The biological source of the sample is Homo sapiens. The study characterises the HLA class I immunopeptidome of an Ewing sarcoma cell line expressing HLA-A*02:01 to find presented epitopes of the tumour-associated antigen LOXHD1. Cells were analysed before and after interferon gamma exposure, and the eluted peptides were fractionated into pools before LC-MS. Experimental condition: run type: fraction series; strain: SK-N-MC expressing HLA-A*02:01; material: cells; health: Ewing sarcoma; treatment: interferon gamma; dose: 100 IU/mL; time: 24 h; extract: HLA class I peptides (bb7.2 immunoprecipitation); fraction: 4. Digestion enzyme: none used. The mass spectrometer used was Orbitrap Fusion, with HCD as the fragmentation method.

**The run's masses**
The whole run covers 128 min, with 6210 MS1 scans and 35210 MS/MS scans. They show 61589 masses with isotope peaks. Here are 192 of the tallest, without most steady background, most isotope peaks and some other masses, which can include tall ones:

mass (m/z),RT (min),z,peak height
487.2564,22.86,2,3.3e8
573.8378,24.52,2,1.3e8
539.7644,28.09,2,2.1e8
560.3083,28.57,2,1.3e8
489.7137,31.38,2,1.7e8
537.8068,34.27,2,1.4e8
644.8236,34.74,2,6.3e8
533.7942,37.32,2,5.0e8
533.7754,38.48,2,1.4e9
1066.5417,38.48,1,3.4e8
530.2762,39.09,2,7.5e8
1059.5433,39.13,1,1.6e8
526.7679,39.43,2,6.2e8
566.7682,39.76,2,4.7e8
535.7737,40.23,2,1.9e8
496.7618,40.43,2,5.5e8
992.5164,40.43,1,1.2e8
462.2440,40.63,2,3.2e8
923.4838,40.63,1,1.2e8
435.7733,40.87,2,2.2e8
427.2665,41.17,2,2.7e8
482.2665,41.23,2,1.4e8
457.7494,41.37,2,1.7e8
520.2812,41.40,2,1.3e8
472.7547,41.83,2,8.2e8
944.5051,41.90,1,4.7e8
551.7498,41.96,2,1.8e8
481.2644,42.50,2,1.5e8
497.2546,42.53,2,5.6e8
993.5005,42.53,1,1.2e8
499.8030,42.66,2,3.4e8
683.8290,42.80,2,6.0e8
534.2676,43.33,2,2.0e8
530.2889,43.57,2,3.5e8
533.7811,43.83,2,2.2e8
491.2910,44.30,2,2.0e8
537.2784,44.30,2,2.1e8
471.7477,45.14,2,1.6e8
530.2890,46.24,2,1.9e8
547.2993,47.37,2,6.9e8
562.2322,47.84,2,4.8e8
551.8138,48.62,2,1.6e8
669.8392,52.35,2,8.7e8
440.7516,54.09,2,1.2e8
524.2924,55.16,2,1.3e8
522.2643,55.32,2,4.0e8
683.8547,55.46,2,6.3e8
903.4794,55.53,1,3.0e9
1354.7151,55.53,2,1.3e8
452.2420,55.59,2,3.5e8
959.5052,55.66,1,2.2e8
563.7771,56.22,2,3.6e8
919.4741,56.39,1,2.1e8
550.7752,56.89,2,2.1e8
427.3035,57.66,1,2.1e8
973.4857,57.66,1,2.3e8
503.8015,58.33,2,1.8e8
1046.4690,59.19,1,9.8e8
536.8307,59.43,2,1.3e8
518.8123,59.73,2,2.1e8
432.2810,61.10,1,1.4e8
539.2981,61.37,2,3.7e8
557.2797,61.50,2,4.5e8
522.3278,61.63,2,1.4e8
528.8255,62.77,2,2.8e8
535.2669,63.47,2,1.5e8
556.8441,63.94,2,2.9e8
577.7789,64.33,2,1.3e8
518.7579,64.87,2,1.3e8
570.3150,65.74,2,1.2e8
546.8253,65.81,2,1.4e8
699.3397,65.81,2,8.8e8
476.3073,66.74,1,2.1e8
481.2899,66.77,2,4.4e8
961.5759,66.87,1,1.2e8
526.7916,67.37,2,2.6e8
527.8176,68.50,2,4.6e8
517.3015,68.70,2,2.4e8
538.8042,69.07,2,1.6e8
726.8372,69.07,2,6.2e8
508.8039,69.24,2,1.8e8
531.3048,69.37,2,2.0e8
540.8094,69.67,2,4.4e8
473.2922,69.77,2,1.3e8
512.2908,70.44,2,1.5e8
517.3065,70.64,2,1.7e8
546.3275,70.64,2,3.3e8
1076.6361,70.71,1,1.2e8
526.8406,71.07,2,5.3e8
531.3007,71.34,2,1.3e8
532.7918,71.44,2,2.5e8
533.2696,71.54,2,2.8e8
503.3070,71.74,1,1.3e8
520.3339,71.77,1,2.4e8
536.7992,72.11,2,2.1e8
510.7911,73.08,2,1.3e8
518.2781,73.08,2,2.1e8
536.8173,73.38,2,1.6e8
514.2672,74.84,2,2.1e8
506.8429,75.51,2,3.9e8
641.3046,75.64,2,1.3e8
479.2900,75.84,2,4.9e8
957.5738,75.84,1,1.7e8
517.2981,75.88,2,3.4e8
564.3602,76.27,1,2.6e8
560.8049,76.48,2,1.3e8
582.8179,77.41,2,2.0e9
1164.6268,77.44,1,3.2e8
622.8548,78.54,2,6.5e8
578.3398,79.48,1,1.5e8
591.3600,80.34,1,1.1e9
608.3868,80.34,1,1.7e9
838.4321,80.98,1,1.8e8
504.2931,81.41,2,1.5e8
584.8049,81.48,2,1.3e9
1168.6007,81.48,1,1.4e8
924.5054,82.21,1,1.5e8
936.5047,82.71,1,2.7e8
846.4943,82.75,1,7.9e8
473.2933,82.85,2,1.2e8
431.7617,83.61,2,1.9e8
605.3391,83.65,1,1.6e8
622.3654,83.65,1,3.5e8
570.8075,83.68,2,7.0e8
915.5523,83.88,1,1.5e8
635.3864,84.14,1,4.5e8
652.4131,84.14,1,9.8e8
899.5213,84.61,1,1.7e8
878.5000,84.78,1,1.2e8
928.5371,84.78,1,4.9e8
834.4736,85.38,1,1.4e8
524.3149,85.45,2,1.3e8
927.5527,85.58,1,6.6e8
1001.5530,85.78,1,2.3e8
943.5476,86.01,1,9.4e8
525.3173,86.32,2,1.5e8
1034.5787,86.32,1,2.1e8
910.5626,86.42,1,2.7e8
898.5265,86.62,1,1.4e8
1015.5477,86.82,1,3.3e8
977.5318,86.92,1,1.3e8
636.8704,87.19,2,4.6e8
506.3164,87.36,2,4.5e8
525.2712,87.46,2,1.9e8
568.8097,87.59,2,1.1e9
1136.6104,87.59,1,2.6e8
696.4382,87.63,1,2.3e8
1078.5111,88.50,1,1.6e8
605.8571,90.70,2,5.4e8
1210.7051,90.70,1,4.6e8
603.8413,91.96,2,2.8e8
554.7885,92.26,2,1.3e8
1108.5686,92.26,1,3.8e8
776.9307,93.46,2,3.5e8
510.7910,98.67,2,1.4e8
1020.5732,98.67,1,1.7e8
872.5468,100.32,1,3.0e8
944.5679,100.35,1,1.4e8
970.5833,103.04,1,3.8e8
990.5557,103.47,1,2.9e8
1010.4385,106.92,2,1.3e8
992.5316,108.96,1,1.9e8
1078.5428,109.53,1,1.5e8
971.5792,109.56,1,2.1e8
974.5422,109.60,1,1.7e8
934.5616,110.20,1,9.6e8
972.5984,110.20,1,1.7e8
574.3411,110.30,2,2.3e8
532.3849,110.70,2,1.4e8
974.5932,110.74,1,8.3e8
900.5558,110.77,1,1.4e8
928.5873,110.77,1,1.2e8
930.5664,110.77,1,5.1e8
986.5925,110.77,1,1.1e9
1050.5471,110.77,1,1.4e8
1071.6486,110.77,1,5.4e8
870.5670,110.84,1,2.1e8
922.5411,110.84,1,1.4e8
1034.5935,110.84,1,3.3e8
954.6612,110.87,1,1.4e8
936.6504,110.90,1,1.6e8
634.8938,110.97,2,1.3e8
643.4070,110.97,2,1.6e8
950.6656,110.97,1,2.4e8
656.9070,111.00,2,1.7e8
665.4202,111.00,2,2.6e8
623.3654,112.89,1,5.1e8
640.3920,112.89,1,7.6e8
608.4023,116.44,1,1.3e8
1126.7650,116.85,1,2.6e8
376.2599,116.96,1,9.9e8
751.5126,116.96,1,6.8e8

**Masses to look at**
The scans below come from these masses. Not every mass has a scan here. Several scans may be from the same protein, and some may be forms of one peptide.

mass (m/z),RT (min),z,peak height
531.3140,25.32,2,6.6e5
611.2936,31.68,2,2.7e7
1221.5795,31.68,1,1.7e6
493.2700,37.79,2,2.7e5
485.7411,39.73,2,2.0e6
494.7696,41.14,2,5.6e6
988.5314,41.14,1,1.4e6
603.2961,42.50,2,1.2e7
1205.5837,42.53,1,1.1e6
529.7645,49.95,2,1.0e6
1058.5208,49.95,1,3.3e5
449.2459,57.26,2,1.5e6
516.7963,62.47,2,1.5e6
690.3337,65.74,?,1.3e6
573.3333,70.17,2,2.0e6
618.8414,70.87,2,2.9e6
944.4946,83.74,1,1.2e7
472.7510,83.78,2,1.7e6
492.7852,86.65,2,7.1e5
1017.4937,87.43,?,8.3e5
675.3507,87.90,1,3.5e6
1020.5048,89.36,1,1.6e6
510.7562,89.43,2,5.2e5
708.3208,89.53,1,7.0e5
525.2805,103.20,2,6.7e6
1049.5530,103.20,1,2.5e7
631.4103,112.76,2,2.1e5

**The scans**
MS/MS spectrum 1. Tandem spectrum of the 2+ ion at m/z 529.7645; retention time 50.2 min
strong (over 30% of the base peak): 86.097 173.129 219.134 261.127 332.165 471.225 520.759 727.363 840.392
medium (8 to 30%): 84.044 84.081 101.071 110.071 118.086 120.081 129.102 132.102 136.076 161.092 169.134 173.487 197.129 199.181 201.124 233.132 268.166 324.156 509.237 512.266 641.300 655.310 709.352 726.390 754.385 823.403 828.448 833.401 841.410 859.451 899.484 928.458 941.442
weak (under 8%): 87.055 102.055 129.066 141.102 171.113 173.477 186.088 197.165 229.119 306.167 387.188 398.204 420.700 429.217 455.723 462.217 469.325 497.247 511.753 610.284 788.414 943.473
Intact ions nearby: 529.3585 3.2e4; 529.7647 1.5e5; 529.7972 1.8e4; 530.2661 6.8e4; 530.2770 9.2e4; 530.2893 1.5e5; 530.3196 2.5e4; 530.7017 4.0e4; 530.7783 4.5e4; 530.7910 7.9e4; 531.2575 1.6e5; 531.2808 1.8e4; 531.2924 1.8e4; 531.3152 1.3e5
Peak annotations: 84.04 [immonium E-H2O], 86.10 [immonium L/I], 101.07 [immonium Q], 102.06 [immonium E], 118.09 [y1], 186.09 [int GQ], 197.13 [b2-CH4SO], 201.12 [y2-H2O], 219.13 [y2], 233.13 [a2], 261.13 [b2], 268.17 [b3-CH4SO], 324.16 [int PPE], 332.17 [b3], 387.19 [y4-NH3], 429.22 [b4], 509.24 [int PPEGQ], 520.76 [precursor-H2O(2+)], 610.28 [int PPEGQT], 655.31 [b6], 709.35 [y7-H2O], 727.36 [y7], 840.39 [b8], 941.44 [b9]
Proposed peptide: M(+15.99)LAPPEGQTV
Est. probability: 99%
Alternatives: n/a
Source protein: Structural maintenance of chromosomes protein 2 (SMC2, O95347)

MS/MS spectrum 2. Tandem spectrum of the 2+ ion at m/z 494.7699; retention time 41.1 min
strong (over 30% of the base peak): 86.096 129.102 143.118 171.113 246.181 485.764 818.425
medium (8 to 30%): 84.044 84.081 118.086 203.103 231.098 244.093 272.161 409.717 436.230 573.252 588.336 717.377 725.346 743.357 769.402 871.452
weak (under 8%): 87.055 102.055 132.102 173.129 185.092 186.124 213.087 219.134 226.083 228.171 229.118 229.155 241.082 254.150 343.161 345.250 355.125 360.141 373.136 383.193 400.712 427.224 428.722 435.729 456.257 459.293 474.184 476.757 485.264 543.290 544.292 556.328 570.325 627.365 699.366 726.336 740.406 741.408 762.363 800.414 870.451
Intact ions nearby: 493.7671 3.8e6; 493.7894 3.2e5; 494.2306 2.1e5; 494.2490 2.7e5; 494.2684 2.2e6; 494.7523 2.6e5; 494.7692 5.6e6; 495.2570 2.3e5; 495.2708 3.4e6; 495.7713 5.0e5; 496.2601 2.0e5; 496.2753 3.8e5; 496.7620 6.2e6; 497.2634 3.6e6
Peak annotations: 84.04 [immonium E-H2O], 84.08 [immonium K-NH3], 86.10 [immonium L/I], 87.06 [immonium N], 102.06 [immonium E], 118.09 [y1], 143.12 [a2], 171.11 [b2], 203.10 [int TE-CO], 213.09 [int TE-H2O], 226.08 [int EN-H2O], 228.17 [y2-H2O], 229.16 [y2-NH3], 231.10 [int TE], 244.09 [int EN], 246.18 [y2], 254.15 [b3-H2O], 272.16 [b3], 343.16 [int ENV], 345.25 [y3], 355.13 [int EEN-H2O], 360.14 [int TEE], 373.14 [int EEN], 383.19 [b4-H2O], 400.71 [y7-H2O(2+)], 409.72 [y7(2+)], 427.22 [b8-H2O(2+)], 436.23 [b8(2+)], 459.29 [y4], 474.18 [int TEEN], 485.76 [precursor-H2O(2+)], 570.33 [y5-H2O], 588.34 [y5], 699.37 [y6-H2O], 717.38 [y6], 725.35 [b7-H2O], 726.34 [b7-NH3], 743.36 [b7], 800.41 [y7-H2O], 818.43 [y7], 871.45 [b8]
Proposed peptide: GLTEENVKV
Est. probability: 99%
Alternatives: n/a
Source protein: Phosphatidylinositol 3,4,5-trisphosphate-dependent Rac exchanger 1 protein (PREX1, Q8TCU6)

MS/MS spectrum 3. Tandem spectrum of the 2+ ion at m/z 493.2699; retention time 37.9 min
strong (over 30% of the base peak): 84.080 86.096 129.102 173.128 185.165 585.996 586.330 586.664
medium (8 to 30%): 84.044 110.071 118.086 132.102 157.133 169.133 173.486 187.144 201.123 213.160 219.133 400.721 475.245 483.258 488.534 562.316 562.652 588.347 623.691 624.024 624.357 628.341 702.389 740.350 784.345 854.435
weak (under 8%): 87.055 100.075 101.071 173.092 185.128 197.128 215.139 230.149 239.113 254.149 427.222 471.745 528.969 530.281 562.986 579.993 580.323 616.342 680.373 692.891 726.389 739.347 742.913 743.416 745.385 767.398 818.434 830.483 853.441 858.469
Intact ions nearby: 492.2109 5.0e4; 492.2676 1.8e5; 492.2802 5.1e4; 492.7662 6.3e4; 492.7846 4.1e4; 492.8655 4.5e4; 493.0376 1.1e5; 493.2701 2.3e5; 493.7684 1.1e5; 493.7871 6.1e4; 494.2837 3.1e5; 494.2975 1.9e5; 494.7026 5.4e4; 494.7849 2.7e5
Peak annotations: 84.04 [immonium Q-NH3], 86.10 [immonium L/I], 101.07 [immonium Q], 110.07 [immonium H], 132.10 [y1], 187.14 [a2], 197.13 [b2-H2O], 201.12 [y2-H2O], 215.14 [b2], 219.13 [y2], 680.37 [b6], 767.40 [b7], 854.44 [b8]
Proposed peptide: TLTHQVSSI
Est. probability: 60%
Alternatives: n/a
Source protein: Cyclic AMP-dependent transcription factor ATF-7 (ATF7, P17544), if the peptide is right

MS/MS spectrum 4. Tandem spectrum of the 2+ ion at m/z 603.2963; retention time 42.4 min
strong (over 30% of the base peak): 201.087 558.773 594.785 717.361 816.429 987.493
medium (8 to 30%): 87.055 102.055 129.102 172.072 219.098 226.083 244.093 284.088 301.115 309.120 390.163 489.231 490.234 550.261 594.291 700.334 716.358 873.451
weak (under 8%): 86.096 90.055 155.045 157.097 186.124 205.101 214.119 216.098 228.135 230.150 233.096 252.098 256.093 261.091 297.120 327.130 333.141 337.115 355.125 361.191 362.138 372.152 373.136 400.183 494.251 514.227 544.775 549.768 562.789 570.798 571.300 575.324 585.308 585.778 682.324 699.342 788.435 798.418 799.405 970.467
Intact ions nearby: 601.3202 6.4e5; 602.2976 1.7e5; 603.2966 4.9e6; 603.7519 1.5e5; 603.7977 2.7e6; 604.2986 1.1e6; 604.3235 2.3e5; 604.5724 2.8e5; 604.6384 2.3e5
Peak annotations: 86.10 [immonium L/I], 87.06 [immonium N], 90.06 [y1], 102.06 [immonium E], 129.10 [int VG-CO], 157.10 [int VG], 172.07 [int GN], 186.12 [int NV-CO], 201.09 [y2-H2O], 205.10 [int TM-CO], 214.12 [int NV], 216.10 [int NE-CO], 219.10 [y2], 226.08 [int NE-H2O], 228.14 [int LN], 230.15 [b2], 233.10 [int TM], 244.09 [int NE], 261.09 [int ME], 301.12 [int GNE], 333.14 [y3], 361.19 [b3], 362.14 [int TME], 372.15 [y4-H2O], 373.14 [y4-NH3], 390.16 [y4], 400.18 [int VGNE], 489.23 [y5], 490.23 [b4], 494.25 [b9(2+)], 549.77 [b10-H2O(2+)], 550.26 [b10-NH3(2+)], 558.77 [b10(2+)], 585.31 [b5-H2O], 594.29 [precursor-H2O(2+)], 594.79 [precursor-NH3(2+)], 700.33 [b6-NH3], 716.36 [y7], 717.36 [b6], 788.44 [a7], 798.42 [b7-H2O], 799.41 [b7-NH3], 816.43 [b7], 873.45 [b8], 970.47 [b9-NH3], 987.49 [b9]
Proposed peptide: KTMELNVGNEA
Est. probability: 99%
Alternatives: n/a
Source protein: Telomere-associated protein RIF1 (RIF1, Q5UIP0)

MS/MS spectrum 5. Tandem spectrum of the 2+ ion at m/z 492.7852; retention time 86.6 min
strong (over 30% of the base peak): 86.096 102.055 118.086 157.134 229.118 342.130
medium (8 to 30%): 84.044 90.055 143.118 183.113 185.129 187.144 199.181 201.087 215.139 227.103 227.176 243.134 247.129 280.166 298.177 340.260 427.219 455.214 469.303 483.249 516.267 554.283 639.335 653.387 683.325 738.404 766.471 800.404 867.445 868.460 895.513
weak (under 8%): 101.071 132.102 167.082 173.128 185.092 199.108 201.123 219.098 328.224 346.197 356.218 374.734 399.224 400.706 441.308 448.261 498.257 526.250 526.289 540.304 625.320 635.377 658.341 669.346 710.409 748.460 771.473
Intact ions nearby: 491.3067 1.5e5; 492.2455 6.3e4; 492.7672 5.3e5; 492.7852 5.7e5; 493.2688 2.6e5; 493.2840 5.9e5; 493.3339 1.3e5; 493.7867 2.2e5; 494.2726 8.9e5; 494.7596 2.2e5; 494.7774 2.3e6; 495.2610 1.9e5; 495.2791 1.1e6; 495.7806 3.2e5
Peak annotations: 84.04 [immonium E-H2O], 86.10 [immonium L/I], 90.06 [y1], 102.06 [immonium E], 199.18 [a2], 201.09 [y2-H2O], 219.10 [y2], 227.18 [b2], 280.17 [int PSL-H2O], 298.18 [int PSL], 340.26 [b3], 356.22 [int LLE], 427.22 [int LEPS], 441.31 [a4], 469.30 [b4], 498.26 [y5-H2O], 516.27 [y5], 635.38 [b6-H2O], 653.39 [b6], 748.46 [b7-H2O], 766.47 [b7], 895.51 [b8]
Proposed peptide: LLLEPSLEA
Est. probability: 99%
Alternatives: n/a
Source protein: Vacuolar protein sorting-associated protein 37A (VPS37A, Q8NEZ2)
Probable second peptide in the scan: ALPEDLVEV (2+), giving 118.09 [y1], 185.13 [b2], 247.13 [y2], 346.20 [y3], 526.25 [b5], 639.34 [b6], 738.40 [b7], 800.40 [y7], 867.45 [b8]

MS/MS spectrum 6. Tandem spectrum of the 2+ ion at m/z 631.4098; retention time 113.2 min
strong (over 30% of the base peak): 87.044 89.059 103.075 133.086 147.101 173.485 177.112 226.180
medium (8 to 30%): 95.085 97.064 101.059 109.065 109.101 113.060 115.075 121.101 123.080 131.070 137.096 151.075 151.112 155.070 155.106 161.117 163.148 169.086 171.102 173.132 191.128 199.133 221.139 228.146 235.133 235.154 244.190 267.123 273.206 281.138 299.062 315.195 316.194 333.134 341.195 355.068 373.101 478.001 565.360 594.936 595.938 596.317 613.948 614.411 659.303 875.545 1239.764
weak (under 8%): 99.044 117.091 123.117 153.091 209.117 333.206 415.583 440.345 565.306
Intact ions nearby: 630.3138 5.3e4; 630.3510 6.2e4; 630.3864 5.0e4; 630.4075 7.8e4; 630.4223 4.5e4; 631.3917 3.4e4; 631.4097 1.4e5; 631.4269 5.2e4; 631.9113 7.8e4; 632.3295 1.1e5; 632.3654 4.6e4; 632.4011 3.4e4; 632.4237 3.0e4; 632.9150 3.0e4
Peak annotations: nothing assigned
Proposed peptide: unidentified

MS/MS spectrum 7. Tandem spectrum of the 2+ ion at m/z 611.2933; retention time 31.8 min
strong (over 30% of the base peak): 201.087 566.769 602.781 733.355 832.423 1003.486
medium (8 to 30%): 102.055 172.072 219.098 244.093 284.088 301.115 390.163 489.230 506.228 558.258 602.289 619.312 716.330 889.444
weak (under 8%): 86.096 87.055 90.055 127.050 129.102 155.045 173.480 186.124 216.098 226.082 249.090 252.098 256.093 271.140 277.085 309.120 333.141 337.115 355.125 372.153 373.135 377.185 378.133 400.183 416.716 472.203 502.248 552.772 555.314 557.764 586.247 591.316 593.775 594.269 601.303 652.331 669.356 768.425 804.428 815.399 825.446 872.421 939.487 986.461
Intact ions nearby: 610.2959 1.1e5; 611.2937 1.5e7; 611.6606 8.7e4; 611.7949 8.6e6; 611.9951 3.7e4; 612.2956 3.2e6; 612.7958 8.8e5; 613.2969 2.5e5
Relative to scan 4, this peptide measures about 15.99 Da heavier. Shared peaks include scan 4's y1, y2, y3, y4 and y5. Shifted by that mass: that scan's b3 to 377.19, b4 to 506.23, b6 to 733.36, b7 to 832.42, b8 to 889.44.
Peak annotations: 86.10 [immonium L/I], 87.06 [immonium N], 90.06 [y1], 102.06 [immonium E], 172.07 [int GN], 201.09 [y2-H2O], 216.10 [int NE-CO], 219.10 [y2], 226.08 [int NE-H2O], 244.09 [int NE], 249.09 [int TM(+15.99)], 271.14 [int NVG], 277.09 [int M(+15.99)E], 301.12 [int GNE], 333.14 [y3], 372.15 [y4-H2O], 373.14 [y4-NH3], 377.19 [b3], 378.13 [int TM(+15.99)E], 390.16 [y4], 400.18 [int VGNE], 416.72 [b7(2+)], 472.20 [y5-NH3], 489.23 [y5], 502.25 [b9(2+)], 506.23 [b4], 555.31 [b5-CH4SO], 557.76 [b10-H2O(2+)], 558.26 [b10-NH3(2+)], 566.77 [b10(2+)], 586.25 [y6-NH3], 591.32 [a5], 601.30 [b5-H2O], 602.29 [precursor-H2O(2+)], 602.78 [precursor-NH3(2+)], 619.31 [b5], 669.36 [b6-CH4SO], 716.33 [b6-NH3], 733.36 [b6], 768.43 [b7-CH4SO], 804.43 [a7], 815.40 [b7-NH3], 825.45 [b8-CH4SO], 832.42 [b7], 872.42 [b8-NH3], 889.44 [b8], 939.49 [b9-CH4SO], 986.46 [b9-NH3], 1003.49 [b9]
Proposed peptide: KTM(+15.99)ELNVGNEA
Est. probability: 99%
Alternatives: n/a
Source protein: Telomere-associated protein RIF1 (RIF1, Q5UIP0)

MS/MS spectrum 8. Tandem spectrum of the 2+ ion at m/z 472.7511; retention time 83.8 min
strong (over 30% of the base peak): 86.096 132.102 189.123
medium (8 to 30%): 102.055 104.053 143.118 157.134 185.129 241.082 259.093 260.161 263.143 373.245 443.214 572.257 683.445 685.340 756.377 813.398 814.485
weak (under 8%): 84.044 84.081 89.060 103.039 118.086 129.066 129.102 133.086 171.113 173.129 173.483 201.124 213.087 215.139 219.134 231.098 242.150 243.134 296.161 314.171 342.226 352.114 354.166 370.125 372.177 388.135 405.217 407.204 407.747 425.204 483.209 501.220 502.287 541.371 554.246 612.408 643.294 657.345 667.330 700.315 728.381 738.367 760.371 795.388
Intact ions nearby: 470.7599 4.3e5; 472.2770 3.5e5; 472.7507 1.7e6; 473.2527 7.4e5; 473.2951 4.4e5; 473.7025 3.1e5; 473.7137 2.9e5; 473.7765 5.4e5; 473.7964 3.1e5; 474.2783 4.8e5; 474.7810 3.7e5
Peak annotations: 84.04 [immonium E-H2O], 86.10 [immonium L/I], 102.06 [immonium E], 129.07 [int AG], 132.10 [y1], 157.13 [a2], 171.11 [y2-H2O], 185.13 [b2], 189.12 [y2], 215.14 [int LE-CO], 231.10 [int EE-CO], 241.08 [int EE-H2O], 242.15 [y3-H2O], 243.13 [int LE], 259.09 [int EE], 260.16 [y3], 296.16 [b3-H2O], 314.17 [b3], 354.17 [int LEE-H2O], 370.13 [int EEE-H2O], 372.18 [int LEE], 373.25 [y4], 388.14 [int EEE], 425.20 [b4-H2O], 443.21 [b4], 501.22 [int LEEE], 502.29 [y5], 554.25 [b5-H2O], 572.26 [b5], 657.35 [a6], 667.33 [b6-H2O], 685.34 [b6], 728.38 [a7], 738.37 [b7-H2O], 756.38 [b7], 760.37 [y7], 795.39 [b8-H2O], 813.40 [b8]
Proposed peptide: ALEEELAGL
Est. probability: 99%
Alternatives: n/a
Source protein: Structural maintenance of chromosomes protein 2 (SMC2, O95347)
Probable second peptide in the scan: KLSLVAAML (2+), giving 263.14 [y2], 405.22 [y4], 541.37 [b5], 612.41 [b6], 683.45 [b7], 814.49 [b8]

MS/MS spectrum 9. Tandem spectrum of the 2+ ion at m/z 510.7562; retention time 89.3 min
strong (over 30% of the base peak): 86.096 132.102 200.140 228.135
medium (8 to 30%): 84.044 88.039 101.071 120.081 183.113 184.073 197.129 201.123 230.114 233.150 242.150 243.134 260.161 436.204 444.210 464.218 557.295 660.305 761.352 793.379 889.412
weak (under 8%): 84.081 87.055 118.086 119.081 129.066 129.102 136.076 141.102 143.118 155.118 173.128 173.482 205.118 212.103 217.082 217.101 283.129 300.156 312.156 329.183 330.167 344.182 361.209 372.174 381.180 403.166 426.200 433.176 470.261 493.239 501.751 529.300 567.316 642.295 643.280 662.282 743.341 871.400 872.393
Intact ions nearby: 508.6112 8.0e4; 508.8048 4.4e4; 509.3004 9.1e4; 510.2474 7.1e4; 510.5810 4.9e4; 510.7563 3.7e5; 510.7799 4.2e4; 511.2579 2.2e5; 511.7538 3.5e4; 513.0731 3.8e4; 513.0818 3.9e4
Peak annotations: 84.04 [immonium Q-NH3], 86.10 [immonium L/I], 87.06 [a1], 88.04 [immonium D], 101.07 [immonium Q], 132.10 [y1], 200.14 [a2], 212.10 [int TQ-H2O], 217.08 [int TD], 217.10 [int IC], 228.14 [b2], 230.11 [int TQ], 242.15 [y2-H2O], 243.13 [y2-NH3], 260.16 [y2], 312.16 [b3-NH3], 329.18 [b3], 330.17 [int LTD], 344.18 [y3-NH3], 361.21 [y3], 426.20 [b4-H2O], 433.18 [int TDIC], 444.21 [b4], 464.22 [y4], 501.75 [precursor-H2O(2+)], 529.30 [a5], 557.30 [b5], 642.30 [b6-H2O], 643.28 [b6-NH3], 660.31 [b6], 743.34 [b7-H2O], 761.35 [b7], 793.38 [y7], 871.40 [b8-H2O], 872.39 [b8-NH3], 889.41 [b8]
Proposed peptide: NLTDICTQL
Est. probability: 99%
Alternatives: n/a
Source protein: Phosphatidylinositol 3,4,5-trisphosphate-dependent Rac exchanger 1 protein (PREX1, Q8TCU6)

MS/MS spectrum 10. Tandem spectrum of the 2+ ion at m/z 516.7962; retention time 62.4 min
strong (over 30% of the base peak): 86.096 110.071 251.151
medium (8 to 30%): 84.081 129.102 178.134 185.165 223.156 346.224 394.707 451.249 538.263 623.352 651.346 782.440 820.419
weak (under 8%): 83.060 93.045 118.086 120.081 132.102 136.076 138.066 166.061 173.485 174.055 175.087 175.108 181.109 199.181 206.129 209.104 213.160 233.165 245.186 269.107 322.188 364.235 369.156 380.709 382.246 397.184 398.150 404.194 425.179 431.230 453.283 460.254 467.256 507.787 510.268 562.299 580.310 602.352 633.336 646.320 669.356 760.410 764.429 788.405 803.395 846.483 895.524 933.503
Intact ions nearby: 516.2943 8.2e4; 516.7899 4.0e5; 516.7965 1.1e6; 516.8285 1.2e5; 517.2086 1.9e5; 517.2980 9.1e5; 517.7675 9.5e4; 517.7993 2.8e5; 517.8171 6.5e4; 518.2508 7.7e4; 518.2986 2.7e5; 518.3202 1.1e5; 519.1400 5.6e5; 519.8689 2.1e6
Peak annotations: 86.10 [immonium L/I], 110.07 [immonium H], 132.10 [y1], 181.11 [int AH-CO], 209.10 [int AH], 223.16 [a2], 245.19 [y2], 251.15 [b2], 322.19 [int AHL], 346.22 [b3-H2O], 364.24 [b3], 382.25 [y3], 394.71 [b7(2+)], 425.18 [int SEAH], 451.25 [b8(2+)], 453.28 [y4], 507.79 [precursor-H2O(2+)], 562.30 [b5-H2O], 580.31 [b5], 623.35 [a6], 633.34 [b6-H2O], 651.35 [b6], 669.36 [y6], 760.41 [a7], 764.43 [y7-H2O], 782.44 [y7], 788.41 [b7], 895.52 [y8]
Proposed peptide: HLLSEAHLL
Est. probability: 99%
Alternatives: n/a
Source protein: BLOC-2 complex member HPS3 (HPS3, Q969F9)

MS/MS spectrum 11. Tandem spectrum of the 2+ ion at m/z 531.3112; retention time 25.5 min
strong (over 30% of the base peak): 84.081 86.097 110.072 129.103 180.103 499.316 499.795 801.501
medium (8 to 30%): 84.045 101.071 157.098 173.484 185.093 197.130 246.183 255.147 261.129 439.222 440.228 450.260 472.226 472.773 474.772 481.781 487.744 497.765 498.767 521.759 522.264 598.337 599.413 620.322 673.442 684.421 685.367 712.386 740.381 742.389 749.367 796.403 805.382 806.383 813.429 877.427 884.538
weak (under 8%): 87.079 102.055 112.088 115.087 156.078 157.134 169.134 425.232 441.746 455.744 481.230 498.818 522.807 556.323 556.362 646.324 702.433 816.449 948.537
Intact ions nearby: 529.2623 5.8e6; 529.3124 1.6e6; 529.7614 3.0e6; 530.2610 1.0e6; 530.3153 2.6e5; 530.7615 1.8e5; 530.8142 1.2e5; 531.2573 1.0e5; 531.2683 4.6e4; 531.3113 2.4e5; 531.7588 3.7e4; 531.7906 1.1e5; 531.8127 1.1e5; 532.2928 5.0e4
Peak annotations: 84.05 [immonium Q-NH3], 84.08 [immonium K-NH3], 86.10 [immonium L/I], 101.07 [immonium Q], 112.09 [immonium R-NH3], 197.13 [b2-CH4SO], 246.18 [y2], 261.13 [b2], 472.77 [b8(2+)], 474.77 [y8(2+)], 499.32 [precursor-CH4SO(2+)], 673.44 [y6], 801.50 [y7], 816.45 [b7], 884.54 [y8-CH4SO], 948.54 [y8]
Proposed peptide: IM(+15.99)QGRITKV
Est. probability: 99%
Alternatives: n/a
Source protein: Structural maintenance of chromosomes protein 2 (SMC2, O95347)

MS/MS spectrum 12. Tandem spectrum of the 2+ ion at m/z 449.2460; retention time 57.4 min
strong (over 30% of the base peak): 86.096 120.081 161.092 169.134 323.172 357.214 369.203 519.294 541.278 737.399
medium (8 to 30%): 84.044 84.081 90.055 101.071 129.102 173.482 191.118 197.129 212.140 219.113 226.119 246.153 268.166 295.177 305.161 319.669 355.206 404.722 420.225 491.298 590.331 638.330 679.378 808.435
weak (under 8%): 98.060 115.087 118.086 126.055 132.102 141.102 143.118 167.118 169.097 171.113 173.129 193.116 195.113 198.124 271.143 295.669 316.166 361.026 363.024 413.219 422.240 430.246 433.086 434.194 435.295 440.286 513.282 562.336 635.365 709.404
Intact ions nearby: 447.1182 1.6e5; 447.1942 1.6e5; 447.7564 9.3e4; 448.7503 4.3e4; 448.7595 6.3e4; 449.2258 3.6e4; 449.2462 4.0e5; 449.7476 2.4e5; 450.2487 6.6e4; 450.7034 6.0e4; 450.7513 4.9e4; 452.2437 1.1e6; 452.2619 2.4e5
Peak annotations: 84.04 [immonium Q-NH3], 90.06 [y1], 101.07 [immonium Q], 120.08 [immonium F], 161.09 [y2], 191.12 [a2], 219.11 [b2], 268.17 [int PVA], 316.17 [b3], 323.17 [int PPQ], 357.21 [y4], 413.22 [b4], 420.23 [int PPQP], 422.24 [int PQPV], 513.28 [a5], 519.29 [int PPQPV], 541.28 [b5], 590.33 [int PPQPVA], 638.33 [b6], 679.38 [y7], 709.40 [a7], 737.40 [b7], 808.44 [b8]
Proposed peptide: FAPPQPVAA
Est. probability: 99%
Alternatives: n/a
Source protein: mRNA decay activator protein ZFP36 (ZFP36, P26651)

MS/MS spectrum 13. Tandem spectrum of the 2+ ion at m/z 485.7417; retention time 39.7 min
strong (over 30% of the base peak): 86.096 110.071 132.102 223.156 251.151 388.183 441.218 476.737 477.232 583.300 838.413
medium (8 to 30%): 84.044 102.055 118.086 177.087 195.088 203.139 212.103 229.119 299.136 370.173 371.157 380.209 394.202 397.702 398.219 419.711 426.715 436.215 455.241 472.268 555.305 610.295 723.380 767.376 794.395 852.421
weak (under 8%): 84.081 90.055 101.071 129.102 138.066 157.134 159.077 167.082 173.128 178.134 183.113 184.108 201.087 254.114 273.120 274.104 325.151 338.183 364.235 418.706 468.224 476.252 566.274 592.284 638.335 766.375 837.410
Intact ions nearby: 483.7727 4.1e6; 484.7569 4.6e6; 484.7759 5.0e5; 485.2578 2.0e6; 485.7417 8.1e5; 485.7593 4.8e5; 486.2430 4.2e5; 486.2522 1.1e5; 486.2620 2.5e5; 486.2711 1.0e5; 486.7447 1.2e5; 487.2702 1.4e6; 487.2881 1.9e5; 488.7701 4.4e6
Peak annotations: 84.04 [immonium Q-NH3], 86.10 [immonium L/I], 90.06 [y1], 101.07 [immonium Q], 110.07 [immonium H], 159.08 [y2-H2O], 177.09 [y2], 184.11 [int PN-CO], 212.10 [int PN], 223.16 [a2], 251.15 [b2], 273.12 [y3-H2O], 274.10 [y3-NH3], 299.14 [int PNS], 370.17 [y4-H2O], 371.16 [y4-NH3], 380.21 [b3-H2O], 388.18 [y4], 397.70 [b7(2+)], 398.22 [b3], 441.22 [b8(2+)], 455.24 [b4], 476.74 [precursor-H2O(2+)], 477.23 [precursor-NH3(2+)], 555.31 [a5], 566.27 [b5-NH3], 583.30 [b5], 794.40 [b7]
Proposed peptide: HLFGQPNSA
Est. probability: 99%
Alternatives: n/a
Source protein: Structural maintenance of chromosomes protein 2 (SMC2, O95347)

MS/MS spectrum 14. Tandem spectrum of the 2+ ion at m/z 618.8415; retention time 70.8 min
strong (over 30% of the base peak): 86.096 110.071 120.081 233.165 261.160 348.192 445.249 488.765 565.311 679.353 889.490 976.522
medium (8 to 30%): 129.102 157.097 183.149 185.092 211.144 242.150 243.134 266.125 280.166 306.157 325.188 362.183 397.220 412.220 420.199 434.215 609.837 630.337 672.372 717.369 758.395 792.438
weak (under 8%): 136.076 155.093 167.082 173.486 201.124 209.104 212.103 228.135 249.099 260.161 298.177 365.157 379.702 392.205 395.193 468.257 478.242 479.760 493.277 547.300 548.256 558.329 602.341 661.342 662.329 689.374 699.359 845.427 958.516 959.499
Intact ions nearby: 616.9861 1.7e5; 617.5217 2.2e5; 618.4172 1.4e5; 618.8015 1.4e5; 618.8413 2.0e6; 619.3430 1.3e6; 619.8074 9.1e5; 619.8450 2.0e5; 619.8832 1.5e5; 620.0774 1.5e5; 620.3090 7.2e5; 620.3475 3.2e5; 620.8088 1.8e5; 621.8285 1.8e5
Peak annotations: 86.10 [immonium L/I], 110.07 [immonium H], 120.08 [immonium F], 157.10 [int SP-CO], 167.08 [int SP-H2O], 183.15 [int PL-CO], 185.09 [int SP], 201.12 [int LS], 209.10 [int AH], 211.14 [int PL], 212.10 [int NP], 228.14 [int LN], 233.17 [a2], 242.15 [y2-H2O], 243.13 [y2-NH3], 260.16 [y2], 261.16 [b2], 266.13 [int HQ], 280.17 [int LSP-H2O], 298.18 [int LSP], 306.16 [int PAH], 325.19 [int PLN], 348.19 [b3], 397.22 [y3], 412.22 [int SPLN], 420.20 [int NPAH], 434.22 [int PAHQ], 445.25 [b4], 468.26 [y4], 479.76 [y9-H2O(2+)], 488.77 [y9(2+)], 493.28 [int PLNPA], 558.33 [b5], 565.31 [y5], 609.84 [precursor-H2O(2+)], 630.34 [int PLNPAH], 662.33 [y6-NH3], 672.37 [b6], 679.35 [y6], 792.44 [y7], 889.49 [y8], 958.52 [y9-H2O], 976.52 [y9]
Proposed peptide: FLSPLNPAHQL
Est. probability: 99%
Alternatives: n/a
Source protein: Phosphatidylinositol 4,5-bisphosphate 3-kinase catalytic subunit alpha isoform (PIK3CA, P42336)

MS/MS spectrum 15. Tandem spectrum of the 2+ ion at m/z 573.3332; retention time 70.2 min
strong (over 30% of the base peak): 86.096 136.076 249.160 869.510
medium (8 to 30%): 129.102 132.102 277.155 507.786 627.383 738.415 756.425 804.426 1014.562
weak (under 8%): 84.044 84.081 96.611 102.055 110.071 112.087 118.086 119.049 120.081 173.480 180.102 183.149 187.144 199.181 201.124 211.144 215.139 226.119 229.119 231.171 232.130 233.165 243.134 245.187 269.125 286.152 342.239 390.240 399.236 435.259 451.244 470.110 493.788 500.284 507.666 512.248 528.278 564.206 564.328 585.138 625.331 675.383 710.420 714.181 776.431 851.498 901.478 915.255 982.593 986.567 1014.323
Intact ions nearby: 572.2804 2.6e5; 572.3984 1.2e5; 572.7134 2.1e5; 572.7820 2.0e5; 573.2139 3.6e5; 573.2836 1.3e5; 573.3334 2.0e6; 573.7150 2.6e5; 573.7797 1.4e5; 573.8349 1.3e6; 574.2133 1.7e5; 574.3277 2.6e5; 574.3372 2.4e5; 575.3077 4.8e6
Peak annotations: 84.04 [immonium E-H2O], 86.10 [immonium L/I], 102.06 [immonium E], 112.09 [immonium R-NH3], 132.10 [y1], 136.08 [immonium Y], 183.15 [int PL-CO], 211.14 [int PL], 215.14 [int IE-CO], 243.13 [int IE], 245.19 [y2], 249.16 [a2], 277.16 [b2], 286.15 [int ER], 342.24 [y3], 390.24 [b3], 399.24 [int IER], 435.26 [y7(2+)], 451.24 [b7(2+)], 507.79 [b8(2+)], 512.25 [int EREP], 528.28 [int IERE], 564.33 [precursor-H2O(2+)], 627.38 [y5], 675.38 [b5], 738.42 [y6-H2O], 756.43 [y6], 776.43 [a6], 804.43 [b6], 851.50 [y7-H2O], 869.51 [y7], 901.48 [b7], 982.59 [y8], 986.57 [a8], 1014.56 [b8]
Proposed peptide: YIIEREPLI
Est. probability: 99%
Alternatives: n/a
Source protein: Trafficking protein particle complex subunit 5 (TRAPPC5, Q8IUR0)

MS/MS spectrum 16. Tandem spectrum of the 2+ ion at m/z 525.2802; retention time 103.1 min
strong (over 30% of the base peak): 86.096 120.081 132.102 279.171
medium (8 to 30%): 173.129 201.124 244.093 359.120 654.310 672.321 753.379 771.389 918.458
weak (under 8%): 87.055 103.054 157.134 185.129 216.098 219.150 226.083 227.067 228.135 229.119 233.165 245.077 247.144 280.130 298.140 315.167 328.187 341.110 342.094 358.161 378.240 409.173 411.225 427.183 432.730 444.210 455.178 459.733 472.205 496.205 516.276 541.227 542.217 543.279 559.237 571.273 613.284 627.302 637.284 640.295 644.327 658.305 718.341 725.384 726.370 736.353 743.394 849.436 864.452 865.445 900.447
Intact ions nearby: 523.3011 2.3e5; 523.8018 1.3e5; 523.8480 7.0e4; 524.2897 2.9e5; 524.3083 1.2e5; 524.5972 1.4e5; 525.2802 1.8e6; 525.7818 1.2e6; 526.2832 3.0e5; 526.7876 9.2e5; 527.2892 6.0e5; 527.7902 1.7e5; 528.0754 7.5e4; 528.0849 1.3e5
Peak annotations: 86.10 [immonium L/I], 87.06 [immonium N], 120.08 [immonium F], 132.10 [y1], 173.13 [a2], 201.12 [b2], 216.10 [int NE-CO], 219.15 [int VF-CO], 226.08 [int NE-H2O], 227.07 [int ED-H2O], 228.14 [int IN], 229.12 [int DL], 244.09 [int NE], 245.08 [int ED], 247.14 [int VF], 279.17 [y2], 298.14 [b3-NH3], 315.17 [b3], 328.19 [int DLV], 341.11 [int NED-H2O], 358.16 [int EDL], 359.12 [int NED], 378.24 [y3], 427.18 [b4-NH3], 444.21 [b4], 472.21 [int INED], 516.28 [precursor-H2O(2+)], 541.23 [b5-H2O], 559.24 [b5], 644.33 [a6], 654.31 [b6-H2O], 672.32 [b6], 743.39 [a7], 753.38 [b7-H2O], 771.39 [b7], 849.44 [y7], 900.45 [b8-H2O], 918.46 [b8]
Proposed peptide: SINEDLVFL
Est. probability: 99%
Alternatives: n/a
Source protein: Phosphatidylinositol 3,4,5-trisphosphate-dependent Rac exchanger 1 protein (PREX1, Q8TCU6)

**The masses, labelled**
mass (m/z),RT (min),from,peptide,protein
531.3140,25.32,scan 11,IM(+15.99)QGRITKV,SMC2
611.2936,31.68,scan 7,KTM(+15.99)ELNVGNEA,RIF1
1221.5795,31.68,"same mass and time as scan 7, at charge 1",KTM(+15.99)ELNVGNEA,RIF1
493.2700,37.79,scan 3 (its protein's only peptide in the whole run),TLTHQVSSI (uncertain),"ATF7, if the peptide is right (rests on one peptide)"
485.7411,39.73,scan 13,HLFGQPNSA,SMC2
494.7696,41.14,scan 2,GLTEENVKV,PREX1
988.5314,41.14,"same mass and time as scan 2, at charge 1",GLTEENVKV,PREX1
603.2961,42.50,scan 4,KTMELNVGNEA,RIF1
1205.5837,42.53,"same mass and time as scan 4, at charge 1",KTMELNVGNEA,RIF1
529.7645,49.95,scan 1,M(+15.99)LAPPEGQTV,SMC2
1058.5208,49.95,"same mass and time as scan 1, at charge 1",M(+15.99)LAPPEGQTV,SMC2
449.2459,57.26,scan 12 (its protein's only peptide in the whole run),FAPPQPVAA,ZFP36 (rests on one peptide)
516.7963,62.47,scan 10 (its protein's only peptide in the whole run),HLLSEAHLL,HPS3 (rests on one peptide)
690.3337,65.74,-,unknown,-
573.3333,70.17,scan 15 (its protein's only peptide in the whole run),YIIEREPLI,TRAPPC5 (rests on one peptide)
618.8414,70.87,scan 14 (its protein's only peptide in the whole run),FLSPLNPAHQL,PIK3CA (rests on one peptide)
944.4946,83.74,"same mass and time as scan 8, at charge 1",ALEEELAGL,SMC2
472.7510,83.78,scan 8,ALEEELAGL,SMC2
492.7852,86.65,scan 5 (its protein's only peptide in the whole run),LLLEPSLEA,VPS37A (rests on one peptide)
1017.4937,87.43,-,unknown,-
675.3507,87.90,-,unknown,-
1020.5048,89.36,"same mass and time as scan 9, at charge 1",NLTDICTQL,PREX1
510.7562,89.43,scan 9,NLTDICTQL,PREX1
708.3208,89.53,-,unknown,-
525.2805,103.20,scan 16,SINEDLVFL,PREX1
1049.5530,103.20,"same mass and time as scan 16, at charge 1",SINEDLVFL,PREX1
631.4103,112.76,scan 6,unknown,-

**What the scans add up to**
- Scans 1, 8, 11 and 13: 4 peptides of Structural maintenance of chromosomes protein 2 (SMC2, O95347). These scans cover residues 145-153, 697-705, 946-954 and 1055-1064 of its 1197 residues.
- Scans 2, 9 and 16: 3 peptides of Phosphatidylinositol 3,4,5-trisphosphate-dependent Rac exchanger 1 protein (PREX1, Q8TCU6). These scans cover residues 90-98, 264-272 and 670-678 of its 1659 residues.